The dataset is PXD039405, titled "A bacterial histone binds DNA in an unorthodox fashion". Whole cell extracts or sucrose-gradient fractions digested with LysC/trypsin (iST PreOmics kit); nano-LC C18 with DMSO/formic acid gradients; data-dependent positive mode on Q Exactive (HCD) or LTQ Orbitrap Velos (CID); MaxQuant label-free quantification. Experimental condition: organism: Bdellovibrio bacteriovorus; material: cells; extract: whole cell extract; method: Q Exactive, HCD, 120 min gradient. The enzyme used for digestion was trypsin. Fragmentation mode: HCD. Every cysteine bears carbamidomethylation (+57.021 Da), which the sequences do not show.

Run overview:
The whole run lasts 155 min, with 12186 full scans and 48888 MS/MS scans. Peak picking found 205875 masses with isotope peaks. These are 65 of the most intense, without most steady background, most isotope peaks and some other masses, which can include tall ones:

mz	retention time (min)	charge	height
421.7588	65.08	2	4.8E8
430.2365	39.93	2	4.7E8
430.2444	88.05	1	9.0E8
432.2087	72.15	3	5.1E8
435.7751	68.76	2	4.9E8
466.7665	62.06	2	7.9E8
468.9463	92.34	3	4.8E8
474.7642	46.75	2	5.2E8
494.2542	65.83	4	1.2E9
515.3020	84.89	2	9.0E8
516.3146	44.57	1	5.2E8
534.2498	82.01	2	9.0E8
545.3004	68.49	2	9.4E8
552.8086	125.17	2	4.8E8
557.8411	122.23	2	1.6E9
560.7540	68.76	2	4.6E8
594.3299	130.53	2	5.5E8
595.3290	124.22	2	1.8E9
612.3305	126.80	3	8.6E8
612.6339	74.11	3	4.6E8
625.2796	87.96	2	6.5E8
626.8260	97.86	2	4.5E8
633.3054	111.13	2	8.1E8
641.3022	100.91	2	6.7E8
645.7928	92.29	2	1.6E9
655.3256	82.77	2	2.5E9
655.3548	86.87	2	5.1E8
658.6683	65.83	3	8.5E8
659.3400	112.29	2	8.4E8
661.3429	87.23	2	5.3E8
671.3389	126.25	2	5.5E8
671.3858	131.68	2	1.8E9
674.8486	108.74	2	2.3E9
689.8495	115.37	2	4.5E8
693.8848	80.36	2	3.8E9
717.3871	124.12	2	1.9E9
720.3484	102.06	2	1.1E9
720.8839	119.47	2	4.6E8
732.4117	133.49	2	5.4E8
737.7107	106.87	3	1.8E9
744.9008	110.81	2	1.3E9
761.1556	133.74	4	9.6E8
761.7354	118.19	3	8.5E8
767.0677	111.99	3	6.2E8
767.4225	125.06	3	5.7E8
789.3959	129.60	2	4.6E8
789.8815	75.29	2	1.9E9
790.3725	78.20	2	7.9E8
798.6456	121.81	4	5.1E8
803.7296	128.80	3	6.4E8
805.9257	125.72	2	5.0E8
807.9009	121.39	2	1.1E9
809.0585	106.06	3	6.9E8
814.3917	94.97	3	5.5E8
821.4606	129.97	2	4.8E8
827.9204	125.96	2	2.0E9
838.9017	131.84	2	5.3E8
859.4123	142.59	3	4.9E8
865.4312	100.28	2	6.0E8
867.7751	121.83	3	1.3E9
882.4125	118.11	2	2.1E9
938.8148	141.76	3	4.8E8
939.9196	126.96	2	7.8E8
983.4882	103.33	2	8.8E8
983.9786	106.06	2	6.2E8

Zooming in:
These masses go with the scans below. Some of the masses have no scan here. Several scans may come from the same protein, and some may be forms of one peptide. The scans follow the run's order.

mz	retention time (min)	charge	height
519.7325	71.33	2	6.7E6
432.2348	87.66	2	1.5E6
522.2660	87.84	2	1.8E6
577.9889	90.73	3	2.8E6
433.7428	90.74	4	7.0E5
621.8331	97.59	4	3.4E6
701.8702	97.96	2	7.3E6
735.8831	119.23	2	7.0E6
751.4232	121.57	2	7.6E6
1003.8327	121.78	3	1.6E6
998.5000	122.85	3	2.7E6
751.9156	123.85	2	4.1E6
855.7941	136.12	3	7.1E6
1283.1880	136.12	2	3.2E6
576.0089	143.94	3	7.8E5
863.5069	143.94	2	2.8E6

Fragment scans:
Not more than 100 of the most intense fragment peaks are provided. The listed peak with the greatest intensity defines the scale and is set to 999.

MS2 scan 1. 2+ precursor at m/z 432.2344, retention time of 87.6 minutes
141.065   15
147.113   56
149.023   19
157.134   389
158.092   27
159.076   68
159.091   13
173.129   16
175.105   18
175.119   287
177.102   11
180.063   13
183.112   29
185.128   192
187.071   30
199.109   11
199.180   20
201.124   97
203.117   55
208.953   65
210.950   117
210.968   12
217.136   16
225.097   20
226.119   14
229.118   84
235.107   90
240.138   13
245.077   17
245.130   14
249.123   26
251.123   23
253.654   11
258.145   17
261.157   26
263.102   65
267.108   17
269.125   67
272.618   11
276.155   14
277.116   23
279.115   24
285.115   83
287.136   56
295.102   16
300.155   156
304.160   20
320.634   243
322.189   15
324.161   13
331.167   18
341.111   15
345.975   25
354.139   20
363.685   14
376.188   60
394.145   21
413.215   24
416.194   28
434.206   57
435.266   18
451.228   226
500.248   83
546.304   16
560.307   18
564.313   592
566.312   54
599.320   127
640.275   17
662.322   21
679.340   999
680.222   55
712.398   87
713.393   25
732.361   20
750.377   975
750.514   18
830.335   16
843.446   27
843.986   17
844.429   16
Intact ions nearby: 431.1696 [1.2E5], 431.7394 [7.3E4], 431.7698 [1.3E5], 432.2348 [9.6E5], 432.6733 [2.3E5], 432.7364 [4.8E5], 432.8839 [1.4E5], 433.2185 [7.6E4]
Assignments: y1 = 175.119, y2 = 304.160, y3 = 451.228, y4 = 564.313, y5 = 679.340, y6 = 750.377, b2 = 185.128, b3 = 300.155, b5 = 560.307, y1-NH3 = 158.092, y2-NH3 = 287.136, y3-NH3 = 434.206, y4-H2O = 546.304, y5-H2O 2+ = 331.167, y6-H2O = 732.361, a2 = 157.134, int. AD-CO = 159.076, int. AD = 187.071, int. DL-CO = 201.124, int. DL = 229.118, int. FE-CO = 249.123, int. LF = 261.157, int. FE = 277.116, int. DLF = 376.188
Sequence: IADLFER
Reliability: very strong

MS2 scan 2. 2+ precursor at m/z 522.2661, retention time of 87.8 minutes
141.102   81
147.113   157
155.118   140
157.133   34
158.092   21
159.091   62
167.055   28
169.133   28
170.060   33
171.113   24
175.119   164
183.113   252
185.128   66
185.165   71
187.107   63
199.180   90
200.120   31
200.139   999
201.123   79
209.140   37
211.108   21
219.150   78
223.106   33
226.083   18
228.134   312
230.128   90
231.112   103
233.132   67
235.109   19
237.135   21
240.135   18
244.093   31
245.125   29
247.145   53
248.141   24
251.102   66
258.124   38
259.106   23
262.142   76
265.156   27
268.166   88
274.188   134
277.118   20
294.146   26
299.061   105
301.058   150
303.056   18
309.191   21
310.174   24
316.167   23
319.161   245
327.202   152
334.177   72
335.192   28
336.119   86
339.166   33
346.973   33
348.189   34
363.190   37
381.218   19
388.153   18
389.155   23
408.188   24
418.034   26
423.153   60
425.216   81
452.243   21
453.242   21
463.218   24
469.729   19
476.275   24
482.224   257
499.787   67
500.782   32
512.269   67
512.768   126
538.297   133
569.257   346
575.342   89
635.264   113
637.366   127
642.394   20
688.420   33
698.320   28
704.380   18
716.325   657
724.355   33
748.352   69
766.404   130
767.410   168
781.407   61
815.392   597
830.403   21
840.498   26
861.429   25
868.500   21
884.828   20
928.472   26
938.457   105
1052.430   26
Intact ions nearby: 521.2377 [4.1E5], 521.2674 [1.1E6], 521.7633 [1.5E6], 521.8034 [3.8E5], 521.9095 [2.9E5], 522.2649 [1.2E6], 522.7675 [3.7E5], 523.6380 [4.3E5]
Assignments: y1 = 147.113, y2 = 262.142, y3 = 319.161, y4 = 482.224, y5 = 569.257, y6 = 716.325, y7 = 815.392, y8 = 928.472, b2 = 228.134, b3 = 327.202, y6-H2O = 698.320, b2-NH3 = 211.108, b3-H2O = 309.191, b3-NH3 = 310.174, a2 = 200.139, int. VF-CO = 219.150, int. SY-CO = 223.106, int. FS = 235.109, int. VF = 247.145, int. SY = 251.102, int. VFS-H2O = 316.167, int. VFS = 334.177, int. YGD = 336.119, int. SYGD = 423.153
Sequence: NLVFSYGDK isolated at M+1
Reliability: very strong

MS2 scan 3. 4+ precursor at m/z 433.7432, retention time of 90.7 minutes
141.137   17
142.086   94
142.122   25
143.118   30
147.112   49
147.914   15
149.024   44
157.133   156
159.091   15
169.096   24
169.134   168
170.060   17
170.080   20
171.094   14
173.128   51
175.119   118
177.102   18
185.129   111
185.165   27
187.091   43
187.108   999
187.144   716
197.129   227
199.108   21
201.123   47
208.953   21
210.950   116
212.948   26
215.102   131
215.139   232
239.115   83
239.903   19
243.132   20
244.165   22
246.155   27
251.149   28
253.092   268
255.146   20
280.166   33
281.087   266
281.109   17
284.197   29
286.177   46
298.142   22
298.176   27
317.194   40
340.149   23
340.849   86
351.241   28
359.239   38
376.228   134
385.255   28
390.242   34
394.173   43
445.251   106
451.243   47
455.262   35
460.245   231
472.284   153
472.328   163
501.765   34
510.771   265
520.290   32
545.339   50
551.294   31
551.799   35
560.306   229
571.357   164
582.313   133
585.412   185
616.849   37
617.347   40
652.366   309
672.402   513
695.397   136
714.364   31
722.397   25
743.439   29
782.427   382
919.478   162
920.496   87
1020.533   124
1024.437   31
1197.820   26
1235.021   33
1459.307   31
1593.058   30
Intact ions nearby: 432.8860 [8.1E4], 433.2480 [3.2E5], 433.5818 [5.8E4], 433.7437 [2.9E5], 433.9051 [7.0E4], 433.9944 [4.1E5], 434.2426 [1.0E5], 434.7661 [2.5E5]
Assignments: y1 = 175.119, y2 = 246.155, y3 = 317.194, y4 = 445.251, y5 = 582.313, y6 = 695.397, y7 = 782.427, y8 = 919.478, y8 2+ = 460.245, y9 = 1020.533, y9 2+ = 510.771, y9 3+ = 340.849, y10 2+ = 560.306, y11 2+ = 616.849, y12 2+ = 652.366, b2 = 215.102, y8-H2O 2+ = 451.243, y9-H2O 2+ = 501.765, y10-H2O 2+ = 551.294, y10-NH3 2+ = 551.799, b3-H2O = 298.142, a2 = 187.108, int. IA-CO = 157.133, int. VT-CO = 173.128, int. IA = 185.129, int. TI-CO = 187.144, int. TI-H2O = 197.129, int. VT = 201.123, int. TI = 215.139, int. TH = 239.115, int. LH = 251.149, int. AIV = 284.197, int. TIA = 286.177, y11 2+ iso1 = 617.347
Sequence: DVTIAIVTHSLHQAAR
Reliability: very strong

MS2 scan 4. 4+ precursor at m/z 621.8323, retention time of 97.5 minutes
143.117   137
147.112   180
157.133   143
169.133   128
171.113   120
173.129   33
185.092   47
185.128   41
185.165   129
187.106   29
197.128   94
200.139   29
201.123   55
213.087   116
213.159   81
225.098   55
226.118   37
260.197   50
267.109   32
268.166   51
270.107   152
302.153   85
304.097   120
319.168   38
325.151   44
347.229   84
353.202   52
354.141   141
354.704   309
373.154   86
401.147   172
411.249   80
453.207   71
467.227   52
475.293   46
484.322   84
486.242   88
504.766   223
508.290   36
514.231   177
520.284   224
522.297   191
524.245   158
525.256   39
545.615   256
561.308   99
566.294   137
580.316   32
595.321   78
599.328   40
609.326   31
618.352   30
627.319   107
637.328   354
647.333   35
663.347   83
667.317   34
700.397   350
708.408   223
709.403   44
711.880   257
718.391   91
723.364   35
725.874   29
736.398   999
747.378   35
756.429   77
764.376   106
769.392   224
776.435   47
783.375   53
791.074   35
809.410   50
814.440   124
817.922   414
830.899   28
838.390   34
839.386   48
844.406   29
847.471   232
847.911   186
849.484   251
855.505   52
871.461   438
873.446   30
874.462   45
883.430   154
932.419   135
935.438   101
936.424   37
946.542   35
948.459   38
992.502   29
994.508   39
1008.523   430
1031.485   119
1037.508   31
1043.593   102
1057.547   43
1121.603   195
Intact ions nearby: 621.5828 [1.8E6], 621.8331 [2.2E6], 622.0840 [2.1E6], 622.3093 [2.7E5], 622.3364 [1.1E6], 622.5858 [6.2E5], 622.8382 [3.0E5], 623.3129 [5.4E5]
Assignments: y1 = 147.112, y2 = 260.197, y3 = 347.229, y4 = 475.293, y6 = 700.397, y7 = 814.440, y8 = 871.461, y9 = 1008.523, y9 2+ = 504.766, y10 = 1121.603, y10 2+ = 561.308, y13 2+ = 711.880, y14 2+ = 769.392, y15 2+ = 817.922, y15 3+ = 545.615, y16 2+ = 874.462, b2 = 171.113, b5 = 508.290, b6 = 637.328, b6 2+ = 319.168, b7 = 736.398, b8 = 849.484, b9 = 946.542, y11-NH3 2+ = 609.326, y15-NH3 2+ = 809.410, b7-H2O = 718.391, a2 = 143.117, a7 = 708.408, int. IS-CO = 173.129, int. PD-CO = 185.092, int. VL-CO = 185.165, int. IS = 201.123, int. PD = 213.087, int. VL = 213.159, int. SH = 225.098, int. PQ = 226.118, int. HE = 267.109, int. PDG = 270.107, int. GMI = 302.153, int. DGM = 304.097, int. SHE = 354.141, int. PDGM = 401.147, int. SHEV = 453.207, int. ISHE = 467.227, int. PDGMI = 514.231, int. PDGMII = 627.319
Sequence: LGISHEVLPDGMIIHGNPQQSLK isolated at M+1
Reliability: very strong

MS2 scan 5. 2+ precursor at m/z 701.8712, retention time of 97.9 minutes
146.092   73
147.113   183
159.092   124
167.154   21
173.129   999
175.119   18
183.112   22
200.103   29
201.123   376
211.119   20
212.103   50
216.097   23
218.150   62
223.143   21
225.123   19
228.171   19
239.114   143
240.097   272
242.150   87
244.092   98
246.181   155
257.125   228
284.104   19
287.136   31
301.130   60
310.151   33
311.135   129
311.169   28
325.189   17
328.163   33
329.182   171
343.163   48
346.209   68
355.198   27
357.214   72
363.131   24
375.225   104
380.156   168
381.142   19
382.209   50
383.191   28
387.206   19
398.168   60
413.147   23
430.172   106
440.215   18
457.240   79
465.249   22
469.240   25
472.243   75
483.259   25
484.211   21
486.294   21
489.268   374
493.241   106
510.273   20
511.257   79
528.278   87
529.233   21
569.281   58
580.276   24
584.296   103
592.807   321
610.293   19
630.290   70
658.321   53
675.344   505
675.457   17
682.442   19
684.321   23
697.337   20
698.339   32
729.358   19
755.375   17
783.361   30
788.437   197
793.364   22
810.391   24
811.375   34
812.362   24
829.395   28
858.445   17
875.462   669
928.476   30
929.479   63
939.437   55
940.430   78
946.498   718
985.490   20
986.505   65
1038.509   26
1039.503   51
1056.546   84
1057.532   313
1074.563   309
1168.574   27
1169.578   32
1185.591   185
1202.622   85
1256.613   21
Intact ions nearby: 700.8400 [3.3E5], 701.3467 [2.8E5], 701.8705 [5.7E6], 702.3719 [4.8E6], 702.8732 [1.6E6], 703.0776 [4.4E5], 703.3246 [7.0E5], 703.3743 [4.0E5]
Assignments: y1 = 147.113, y2 = 246.181, y3 = 375.225, y4 = 489.268, y5 = 675.344, y6 = 788.437, y7 = 875.462, y8 = 946.498, y9 = 1074.563, y10 = 1202.622, b2 = 201.123, b3 = 329.182, b4 = 457.240, b5 = 528.278, y2-H2O = 228.171, y3-H2O = 357.214, y4-NH3 = 472.243, y5-NH3 = 658.321, y7-NH3 = 858.445, y8-NH3 = 929.479, y9-H2O = 1056.546, y9-NH3 = 1057.532, y10-NH3 = 1185.591, y10-H2O 2+ = 592.807, b2-H2O = 183.112, b3-H2O = 311.169, b4-NH3 = 440.215, b5-H2O = 510.273, b5-NH3 = 511.257, a2 = 173.129, int. QA = 200.103, int. NE-CO = 216.097, int. LQ = 242.150, int. NE = 244.092, int. QQ = 257.125, int. QAS = 287.136, int. WN = 301.130, int. QQA = 328.163, int. NEV = 343.163, int. WNE = 430.172, immonium W = 159.092
Sequence: SLQQASLWNEVK
Reliability: very strong

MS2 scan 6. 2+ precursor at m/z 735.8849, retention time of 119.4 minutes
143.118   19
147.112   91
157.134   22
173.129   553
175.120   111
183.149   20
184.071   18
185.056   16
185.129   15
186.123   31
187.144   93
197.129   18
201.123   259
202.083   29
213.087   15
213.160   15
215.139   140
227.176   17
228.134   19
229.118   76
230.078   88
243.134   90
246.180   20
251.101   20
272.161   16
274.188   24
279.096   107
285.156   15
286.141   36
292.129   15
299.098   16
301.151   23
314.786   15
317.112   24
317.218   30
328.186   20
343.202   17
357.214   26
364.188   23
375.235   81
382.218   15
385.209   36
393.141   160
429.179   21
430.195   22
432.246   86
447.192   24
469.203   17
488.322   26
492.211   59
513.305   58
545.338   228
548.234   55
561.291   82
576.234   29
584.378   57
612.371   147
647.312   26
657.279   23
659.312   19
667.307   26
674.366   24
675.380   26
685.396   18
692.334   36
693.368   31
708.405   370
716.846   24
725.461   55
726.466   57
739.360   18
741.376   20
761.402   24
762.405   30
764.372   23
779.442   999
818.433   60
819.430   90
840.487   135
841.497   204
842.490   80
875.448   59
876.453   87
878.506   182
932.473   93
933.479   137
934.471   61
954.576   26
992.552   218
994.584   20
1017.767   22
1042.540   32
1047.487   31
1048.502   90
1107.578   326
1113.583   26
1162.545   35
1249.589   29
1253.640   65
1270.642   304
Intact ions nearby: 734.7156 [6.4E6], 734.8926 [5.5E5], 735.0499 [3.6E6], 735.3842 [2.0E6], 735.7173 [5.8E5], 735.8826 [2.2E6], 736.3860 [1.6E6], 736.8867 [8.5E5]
Assignments: y1 = 175.120, y2 = 274.188, y3 = 375.235, y4 = 488.322, y5 = 545.338, y6 = 708.405, y7 = 779.442, y8 = 878.506, y9 = 992.552, y10 = 1107.578, y11 = 1270.642, b2 = 201.123, b3 = 364.188, b6 = 692.334, y7-NH3 = 762.405, b5-NH3 = 576.234, a2 = 173.129, int. LT-CO = 187.144, int. LT-H2O = 197.129, int. DN-CO = 202.083, int. LT = 215.139, int. DN = 230.078, int. YD-CO = 251.101, int. GLT = 272.161, int. YD = 279.096, int. NVA = 285.156, int. AYG = 292.129, int. YDN = 393.141, int. YDNV = 492.211
Sequence: SIYDNVAYGLTVR
Reliability: very strong

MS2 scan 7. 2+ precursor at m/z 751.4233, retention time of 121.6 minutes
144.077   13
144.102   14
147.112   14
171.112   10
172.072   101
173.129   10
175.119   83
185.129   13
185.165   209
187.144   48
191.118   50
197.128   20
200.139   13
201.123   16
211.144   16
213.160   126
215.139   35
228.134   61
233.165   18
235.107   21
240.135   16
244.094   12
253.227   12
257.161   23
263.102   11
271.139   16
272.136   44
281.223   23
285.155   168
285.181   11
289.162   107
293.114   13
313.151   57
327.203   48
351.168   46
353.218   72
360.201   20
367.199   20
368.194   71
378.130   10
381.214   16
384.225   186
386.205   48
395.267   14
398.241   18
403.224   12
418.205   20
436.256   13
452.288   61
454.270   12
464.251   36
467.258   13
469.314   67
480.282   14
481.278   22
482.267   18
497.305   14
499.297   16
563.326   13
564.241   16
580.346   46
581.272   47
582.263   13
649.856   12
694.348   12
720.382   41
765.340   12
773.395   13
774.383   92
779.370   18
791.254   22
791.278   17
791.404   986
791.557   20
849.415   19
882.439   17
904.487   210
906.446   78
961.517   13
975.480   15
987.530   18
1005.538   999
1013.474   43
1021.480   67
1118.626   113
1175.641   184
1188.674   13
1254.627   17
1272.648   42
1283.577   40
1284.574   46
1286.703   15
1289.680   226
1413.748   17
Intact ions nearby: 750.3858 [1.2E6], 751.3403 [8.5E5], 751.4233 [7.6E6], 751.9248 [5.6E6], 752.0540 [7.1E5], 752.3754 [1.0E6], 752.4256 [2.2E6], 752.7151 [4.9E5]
Assignments: y1 = 175.119, y2 = 289.162, y3 = 418.205, y4 = 581.272, y5 = 694.348, y6 = 791.404, y7 = 904.487, y8 = 1005.538, y9 = 1118.626, y10 = 1175.641, y11 = 1289.680, b2 = 213.160, b3 = 327.203, b4 = 384.225, b5 = 497.305, y2-NH3 = 272.136, y4-NH3 = 564.241, y6-H2O = 773.395, y6-NH3 = 774.383, y8-H2O = 987.530, y11-NH3 = 1272.648, b4-NH3 = 367.199, b5-NH3 = 480.282, b6-H2O = 580.346, a2 = 185.165, a5 = 469.314, int. NG-CO = 144.077, int. GI = 171.112, int. NG = 172.072, int. IT-CO = 187.144, int. IT-H2O = 197.128, int. LN-CO = 200.139, int. LP = 211.144, int. IT = 215.139, int. LN = 228.134, int. EN = 244.094, int. LNG = 285.155, int. YE = 293.114, int. NGIT = 386.205, int. LNGI = 398.241
Sequence: VLNGITLPIYENR
Reliability: very strong

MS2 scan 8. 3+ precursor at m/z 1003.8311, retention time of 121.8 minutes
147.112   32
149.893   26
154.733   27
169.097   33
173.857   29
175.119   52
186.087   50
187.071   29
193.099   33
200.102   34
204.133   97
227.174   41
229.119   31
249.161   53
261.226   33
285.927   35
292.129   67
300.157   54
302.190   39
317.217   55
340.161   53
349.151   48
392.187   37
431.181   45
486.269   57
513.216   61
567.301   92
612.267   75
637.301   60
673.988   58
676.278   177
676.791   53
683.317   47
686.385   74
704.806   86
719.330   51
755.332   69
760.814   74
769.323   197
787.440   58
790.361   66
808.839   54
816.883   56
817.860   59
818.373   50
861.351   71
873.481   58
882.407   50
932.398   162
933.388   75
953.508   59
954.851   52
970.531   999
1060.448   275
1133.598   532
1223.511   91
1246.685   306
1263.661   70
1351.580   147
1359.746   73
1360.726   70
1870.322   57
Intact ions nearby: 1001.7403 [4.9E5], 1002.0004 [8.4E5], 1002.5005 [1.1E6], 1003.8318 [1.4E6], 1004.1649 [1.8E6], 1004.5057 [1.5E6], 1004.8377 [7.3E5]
Assignments: y1 = 147.112, y2 = 204.133, y3 = 317.217, y8 = 873.481, y9 = 970.531, y10 = 1133.598, y10 2+ = 567.301, y11 = 1246.685, y12 = 1359.746, b4 = 513.216, b5 = 676.278, b7 = 861.351, b7 2+ = 431.181, b8 = 932.398, b9 = 1060.448, b10 = 1223.511, b10 2+ = 612.267, b11 = 1351.580, b12 2+ = 704.806, b13 2+ = 769.323, b15 2+ = 882.407, y9-NH3 = 953.508, b6-CH4SO = 683.317, b13-NH3 2+ = 760.814, int. AN = 186.087, int. GE = 187.071, int. AQ = 200.102, int. IL = 227.174, int. DL = 229.119, int. QY = 292.129, int. GEI = 300.157, int. PNQ = 340.161, int. YAN = 349.151
Sequence: M(ox)HDLYANAQYQGEILLYPNQSNILGK
Reliability: very strong

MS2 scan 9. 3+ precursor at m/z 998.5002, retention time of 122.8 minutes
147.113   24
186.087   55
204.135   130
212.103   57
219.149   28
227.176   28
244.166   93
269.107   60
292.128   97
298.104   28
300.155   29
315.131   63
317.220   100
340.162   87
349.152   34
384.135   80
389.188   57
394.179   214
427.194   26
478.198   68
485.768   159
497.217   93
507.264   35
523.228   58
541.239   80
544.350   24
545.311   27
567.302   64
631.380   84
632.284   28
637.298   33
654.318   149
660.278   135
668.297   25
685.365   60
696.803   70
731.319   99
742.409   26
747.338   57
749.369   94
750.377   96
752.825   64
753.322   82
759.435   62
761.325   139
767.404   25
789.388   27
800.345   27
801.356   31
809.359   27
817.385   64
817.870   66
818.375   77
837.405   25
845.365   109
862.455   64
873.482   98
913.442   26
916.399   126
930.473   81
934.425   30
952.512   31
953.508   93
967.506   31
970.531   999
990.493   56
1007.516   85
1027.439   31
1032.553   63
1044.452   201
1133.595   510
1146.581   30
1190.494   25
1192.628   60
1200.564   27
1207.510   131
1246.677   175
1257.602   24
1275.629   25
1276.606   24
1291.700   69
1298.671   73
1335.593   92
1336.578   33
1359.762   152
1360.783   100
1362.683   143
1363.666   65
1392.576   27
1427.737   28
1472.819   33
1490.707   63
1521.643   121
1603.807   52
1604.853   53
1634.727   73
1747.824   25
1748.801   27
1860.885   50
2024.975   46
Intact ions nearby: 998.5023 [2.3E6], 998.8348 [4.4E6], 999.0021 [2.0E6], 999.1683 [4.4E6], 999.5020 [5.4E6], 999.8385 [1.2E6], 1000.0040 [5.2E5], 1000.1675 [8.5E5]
Against scan 8, this peptide measures about 15.99 Da lighter. Recurring here: scan 8's y2, y3, y8, y9, y10, y10 2+, y11 and y12. Shifted by that mass: scan 8's b4 to 497.217, b5 to 660.278, b7 to 845.365, b8 to 916.399, b9 to 1044.452.
Assignments: y1 = 147.113, y2 = 204.135, y3 = 317.220, y5 = 544.350, y6 = 631.380, y7 = 759.435, y8 = 873.482, y9 = 970.531, y9 2+ = 485.768, y10 = 1133.595, y10 2+ = 567.302, y11 = 1246.677, y12 = 1359.762, b2 = 269.107, b3 = 384.135, b4 = 497.217, b5 = 660.278, b6 = 731.319, b7 = 845.365, b8 = 916.399, b9 = 1044.452, b10 = 1207.510, b11 = 1335.593, b11 2+ = 668.297, b12 = 1392.576, b12 2+ = 696.803, b13 = 1521.643, b13 2+ = 761.325, b14 = 1634.727, b14 2+ = 817.870, b15 = 1747.824, b16 = 1860.885, y7-NH3 = 742.409, y9-H2O = 952.512, y9-NH3 = 953.508, b9-NH3 = 1027.439, b10-NH3 = 1190.494, b13-NH3 2+ = 752.825, b14-NH3 2+ = 809.359, a5 = 632.284, int. AN = 186.087, int. PN = 212.103, int. IL = 227.176, int. QY = 292.128, int. GEI = 300.155, int. QGE = 315.131, int. PNQ = 340.162, int. YAN = 349.152, int. PNQS = 427.194, int. PNQSN = 541.239, int. PNQSNI = 654.318, b13-NH3 2+ iso1 = 753.322, b14 2+ iso1 = 818.375
Sequence: MHDLYANAQYQGEILLYPNQSNILGK
Reliability: very strong

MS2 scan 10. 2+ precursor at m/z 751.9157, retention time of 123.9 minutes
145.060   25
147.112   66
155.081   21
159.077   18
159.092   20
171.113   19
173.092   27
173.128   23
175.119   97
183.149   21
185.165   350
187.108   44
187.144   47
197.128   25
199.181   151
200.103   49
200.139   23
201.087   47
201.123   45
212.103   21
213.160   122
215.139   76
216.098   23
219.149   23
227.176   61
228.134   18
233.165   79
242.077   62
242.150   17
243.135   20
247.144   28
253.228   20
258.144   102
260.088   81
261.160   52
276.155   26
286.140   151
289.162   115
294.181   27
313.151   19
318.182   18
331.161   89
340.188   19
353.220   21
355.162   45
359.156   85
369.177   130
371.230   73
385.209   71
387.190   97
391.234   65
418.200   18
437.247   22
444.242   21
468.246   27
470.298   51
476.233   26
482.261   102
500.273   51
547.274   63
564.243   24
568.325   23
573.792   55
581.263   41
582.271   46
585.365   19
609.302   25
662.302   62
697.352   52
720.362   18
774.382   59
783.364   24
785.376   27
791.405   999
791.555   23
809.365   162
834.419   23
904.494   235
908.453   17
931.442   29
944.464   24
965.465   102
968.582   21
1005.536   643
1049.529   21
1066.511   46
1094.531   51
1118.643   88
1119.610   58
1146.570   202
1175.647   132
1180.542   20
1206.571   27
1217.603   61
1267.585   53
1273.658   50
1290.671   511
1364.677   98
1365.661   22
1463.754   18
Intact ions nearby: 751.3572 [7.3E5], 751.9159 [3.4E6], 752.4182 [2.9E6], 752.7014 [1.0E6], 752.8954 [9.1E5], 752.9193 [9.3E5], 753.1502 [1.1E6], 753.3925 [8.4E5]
Against scan 7, this peptide measures about 0.98 Da heavier. The peaks in common include that scan's y1, y2, y3, y4, y6, y7, y8 and y10. Shifted by that mass: scan 7's b4 to 385.209, y11 to 1290.671.
Assignments: y1 = 175.119, y2 = 289.162, y3 = 418.200, y4 = 581.263, y6 = 791.405, y7 = 904.494, y8 = 1005.536, y10 = 1175.647, y11 = 1290.671, b2 = 213.160, b4 = 385.209, y4-NH3 = 564.243, y6-NH3 = 774.382, y11-NH3 = 1273.658, a2 = 185.165, int. GI = 171.113, int. IT-CO = 187.144, int. IT-H2O = 197.128, int. IT = 215.139, int. LN(deam)G = 286.140, int. N(deam)GIT = 387.190
Sequence: VLN(deam)GITLPIYENR
Reliability: very strong

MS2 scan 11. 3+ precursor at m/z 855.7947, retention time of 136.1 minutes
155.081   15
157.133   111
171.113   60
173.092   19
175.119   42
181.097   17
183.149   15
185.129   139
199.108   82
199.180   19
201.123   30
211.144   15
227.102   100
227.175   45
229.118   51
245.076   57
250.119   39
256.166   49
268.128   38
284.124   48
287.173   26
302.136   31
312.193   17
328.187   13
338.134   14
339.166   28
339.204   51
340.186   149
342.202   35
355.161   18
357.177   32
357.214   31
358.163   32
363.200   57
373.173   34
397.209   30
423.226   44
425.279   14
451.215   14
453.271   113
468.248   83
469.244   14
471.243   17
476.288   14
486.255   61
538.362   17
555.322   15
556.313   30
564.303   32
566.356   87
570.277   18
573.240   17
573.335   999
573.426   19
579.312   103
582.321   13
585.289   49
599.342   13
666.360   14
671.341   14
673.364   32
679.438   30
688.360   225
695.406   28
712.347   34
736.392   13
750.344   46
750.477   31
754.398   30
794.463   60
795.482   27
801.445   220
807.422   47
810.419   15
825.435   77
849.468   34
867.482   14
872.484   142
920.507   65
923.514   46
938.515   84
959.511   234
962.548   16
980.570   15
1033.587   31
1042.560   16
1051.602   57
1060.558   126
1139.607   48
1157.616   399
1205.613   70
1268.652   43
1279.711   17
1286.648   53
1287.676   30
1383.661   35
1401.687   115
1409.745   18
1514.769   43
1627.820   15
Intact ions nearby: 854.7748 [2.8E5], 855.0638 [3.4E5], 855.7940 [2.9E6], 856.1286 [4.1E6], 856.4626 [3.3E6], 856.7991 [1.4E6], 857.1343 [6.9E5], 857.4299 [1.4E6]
Assignments: y1 = 175.119, y3 = 363.200, y5 = 573.335, y5 2+ = 287.173, y6 = 688.360, y7 = 801.445, y8 = 872.484, y9 = 959.511, y10 = 1060.558, y11 = 1157.616, y11 2+ = 579.312, y12 = 1286.648, y13 = 1401.687, y14 = 1514.769, b2 = 185.129, b3 = 256.166, b4 = 357.214, b5 = 486.255, b7 = 712.347, b8 = 825.435, b9 = 938.515, b10 = 1051.602, b12 = 1279.711, y5-H2O = 555.322, y5-NH3 = 556.313, y6-NH3 = 671.341, y10-H2O = 1042.560, y11-H2O = 1139.607, y12-H2O = 1268.652, b4-H2O = 339.204, b5-H2O = 468.248, b8-H2O = 807.422, b9-H2O = 920.507, b10-H2O = 1033.587, a2 = 157.133, int. AT-H2O = 155.081, int. PT-CO = 171.113, int. AT = 173.092, int. PT-H2O = 181.097, int. PI-CO = 183.149, int. PT = 199.108, int. IL-CO = 199.180, int. IS = 201.123, int. PI = 211.144, int. EP = 227.102, int. IL = 227.175, int. LD = 229.118, int. DE = 245.076, int. ATE-H2O = 284.124, int. ATE = 302.136, int. PEI = 340.186, int. LLD = 342.202, int. PTSA = 357.177, int. LDE = 358.163, int. ALDP = 397.209, int. PEIL = 453.271, int. LLDE = 471.243, int. PEILL = 566.356, int. PTSALD = 585.289, int. PEILLL = 679.438
Sequence: ALATEPEILLLDEPTSALDPISTR
Reliability: very strong

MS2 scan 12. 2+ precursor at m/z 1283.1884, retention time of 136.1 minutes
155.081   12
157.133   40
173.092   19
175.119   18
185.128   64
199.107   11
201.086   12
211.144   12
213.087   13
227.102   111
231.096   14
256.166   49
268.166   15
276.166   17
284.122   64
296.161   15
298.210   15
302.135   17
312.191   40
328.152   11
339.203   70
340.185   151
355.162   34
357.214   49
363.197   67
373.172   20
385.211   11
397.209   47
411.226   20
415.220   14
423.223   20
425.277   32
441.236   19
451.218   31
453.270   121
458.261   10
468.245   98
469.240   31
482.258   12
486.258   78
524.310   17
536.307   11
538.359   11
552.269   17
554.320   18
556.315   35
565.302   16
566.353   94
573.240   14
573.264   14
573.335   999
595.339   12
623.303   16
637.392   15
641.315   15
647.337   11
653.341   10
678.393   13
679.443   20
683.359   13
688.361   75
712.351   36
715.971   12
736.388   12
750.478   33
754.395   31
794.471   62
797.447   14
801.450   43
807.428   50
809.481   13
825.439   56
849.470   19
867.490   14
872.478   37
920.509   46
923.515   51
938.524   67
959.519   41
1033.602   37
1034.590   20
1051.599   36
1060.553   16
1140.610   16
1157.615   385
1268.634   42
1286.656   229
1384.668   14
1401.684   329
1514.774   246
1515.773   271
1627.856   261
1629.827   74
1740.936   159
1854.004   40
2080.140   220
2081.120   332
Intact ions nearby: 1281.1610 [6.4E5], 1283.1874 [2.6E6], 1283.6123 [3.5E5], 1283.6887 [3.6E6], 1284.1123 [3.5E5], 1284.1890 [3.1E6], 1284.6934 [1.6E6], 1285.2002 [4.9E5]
The same neutral mass as scan 11, at another charge and at about the same time. Shared peaks include that scan's y7, y8, y9, y10, y11, y12, y13 and y14.
Assignments: y1 = 175.119, y2 = 276.166, y3 = 363.197, y5 = 573.335, y6 = 688.361, y7 = 801.450, y8 = 872.478, y9 = 959.519, y10 = 1060.553, y11 = 1157.615, y12 = 1286.656, y13 = 1401.684, y14 = 1514.774, y15 = 1627.856, y16 = 1740.936, y17 = 1854.004, y19 = 2080.140, b2 = 185.128, b3 = 256.166, b4 = 357.214, b5 = 486.258, b7 = 712.351, b8 = 825.439, b9 = 938.524, b10 = 1051.599, y5-NH3 = 556.315, y12-H2O = 1268.634, y13-NH3 = 1384.668, b4-H2O = 339.203, b5-H2O = 468.245, b6-H2O = 565.302, b8-H2O = 807.428, b9-H2O = 920.509, b10-H2O = 1033.602, a2 = 157.133, a5 = 458.261, int. AT-H2O = 155.081, int. AT = 173.092, int. PT = 199.107, int. PI = 211.144, int. DP = 213.087, int. EP = 227.102, int. TE = 231.096, int. ATE-H2O = 284.122, int. ATE = 302.135, int. TEP = 328.152, int. PEI = 340.185, int. ALDP = 397.209, int. LATE = 415.220, int. PEIL = 453.270, int. PEILL = 566.353, int. PEILLL = 679.443, y14 iso1 = 1515.773
Sequence: ALATEPEILLLDEPTSALDPISTR
Reliability: very strong

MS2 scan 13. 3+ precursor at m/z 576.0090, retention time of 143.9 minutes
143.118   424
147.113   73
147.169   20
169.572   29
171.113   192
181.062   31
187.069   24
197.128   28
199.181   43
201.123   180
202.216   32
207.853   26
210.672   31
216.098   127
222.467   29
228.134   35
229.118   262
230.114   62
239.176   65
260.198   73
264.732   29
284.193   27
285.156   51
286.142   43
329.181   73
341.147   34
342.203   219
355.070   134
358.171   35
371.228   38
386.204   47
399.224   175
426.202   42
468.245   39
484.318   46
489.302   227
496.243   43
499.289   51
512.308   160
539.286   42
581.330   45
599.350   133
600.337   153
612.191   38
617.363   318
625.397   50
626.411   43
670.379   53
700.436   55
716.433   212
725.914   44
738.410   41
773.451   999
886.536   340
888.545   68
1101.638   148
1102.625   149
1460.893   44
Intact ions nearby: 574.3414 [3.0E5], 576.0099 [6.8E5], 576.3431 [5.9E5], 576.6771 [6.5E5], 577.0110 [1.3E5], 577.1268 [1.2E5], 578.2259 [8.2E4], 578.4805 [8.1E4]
Assignments: y1 = 147.113, y2 = 260.198, y4 = 489.302, y5 = 617.363, y6 = 716.433, y7 = 773.451, y8 = 886.536, y10 = 1101.638, b2 = 171.113, b3 = 284.193, b4 = 399.224, b5 = 512.308, b6 = 625.397, y3-NH3 = 371.228, y5-H2O = 599.350, y5-NH3 = 600.337, y9-NH3 2+ = 499.289, a2 = 143.118, int. LS = 201.123, int. SQ = 216.098, int. VQ = 228.134, int. LD = 229.118, int. QT = 230.114, int. GVQ = 285.156, int. LSQ = 329.181, int. LLD = 342.203, int. QTQ = 358.171, int. SQLG = 386.204
Sequence: GLLDLLSQLGVQTQIK
Reliability: very strong

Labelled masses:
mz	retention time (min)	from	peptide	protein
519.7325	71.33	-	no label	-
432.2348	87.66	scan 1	IADLFER	aroA
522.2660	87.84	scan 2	NLVFSYGDK isolated at M+1	pstB
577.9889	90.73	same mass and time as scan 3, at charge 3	DVTIAIVTHSLHQAAR	pstB
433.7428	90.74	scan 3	DVTIAIVTHSLHQAAR	pstB
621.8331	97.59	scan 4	LGISHEVLPDGMIIHGNPQQSLK isolated at M+1	aroA
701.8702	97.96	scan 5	SLQQASLWNEVK	pstB
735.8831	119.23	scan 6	SIYDNVAYGLTVR	pstB
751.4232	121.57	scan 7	VLNGITLPIYENR	pstB
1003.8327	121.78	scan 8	M(ox)HDLYANAQYQGEILLYPNQSNILGK	pstB
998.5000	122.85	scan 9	MHDLYANAQYQGEILLYPNQSNILGK	pstB
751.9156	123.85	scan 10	VLN(deam)GITLPIYENR	pstB
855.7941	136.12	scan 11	ALATEPEILLLDEPTSALDPISTR	pstB
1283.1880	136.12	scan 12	ALATEPEILLLDEPTSALDPISTR	pstB
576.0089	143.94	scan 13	GLLDLLSQLGVQTQIK	aroA
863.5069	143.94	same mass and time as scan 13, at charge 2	GLLDLLSQLGVQTQIK	aroA

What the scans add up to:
- Scans 1, 4 and 13: 3 peptides of 3-phosphoshikimate 1-carboxyvinyltransferase (aroA, Q6MHP5). These scans cover residues 98-113 and 315-344 of its 394 residues.
- Scans 2, 3, 5, 6, 7, 8, 9, 10, 11 and 12: 7 peptides of Phosphate import ATP-binding protein PstB (pstB, Q6MMH0). These scans cover residues 11-19, 21-33, 55-80, 104-116, 131-142, 165-188 and 200-215 of its 255 residues.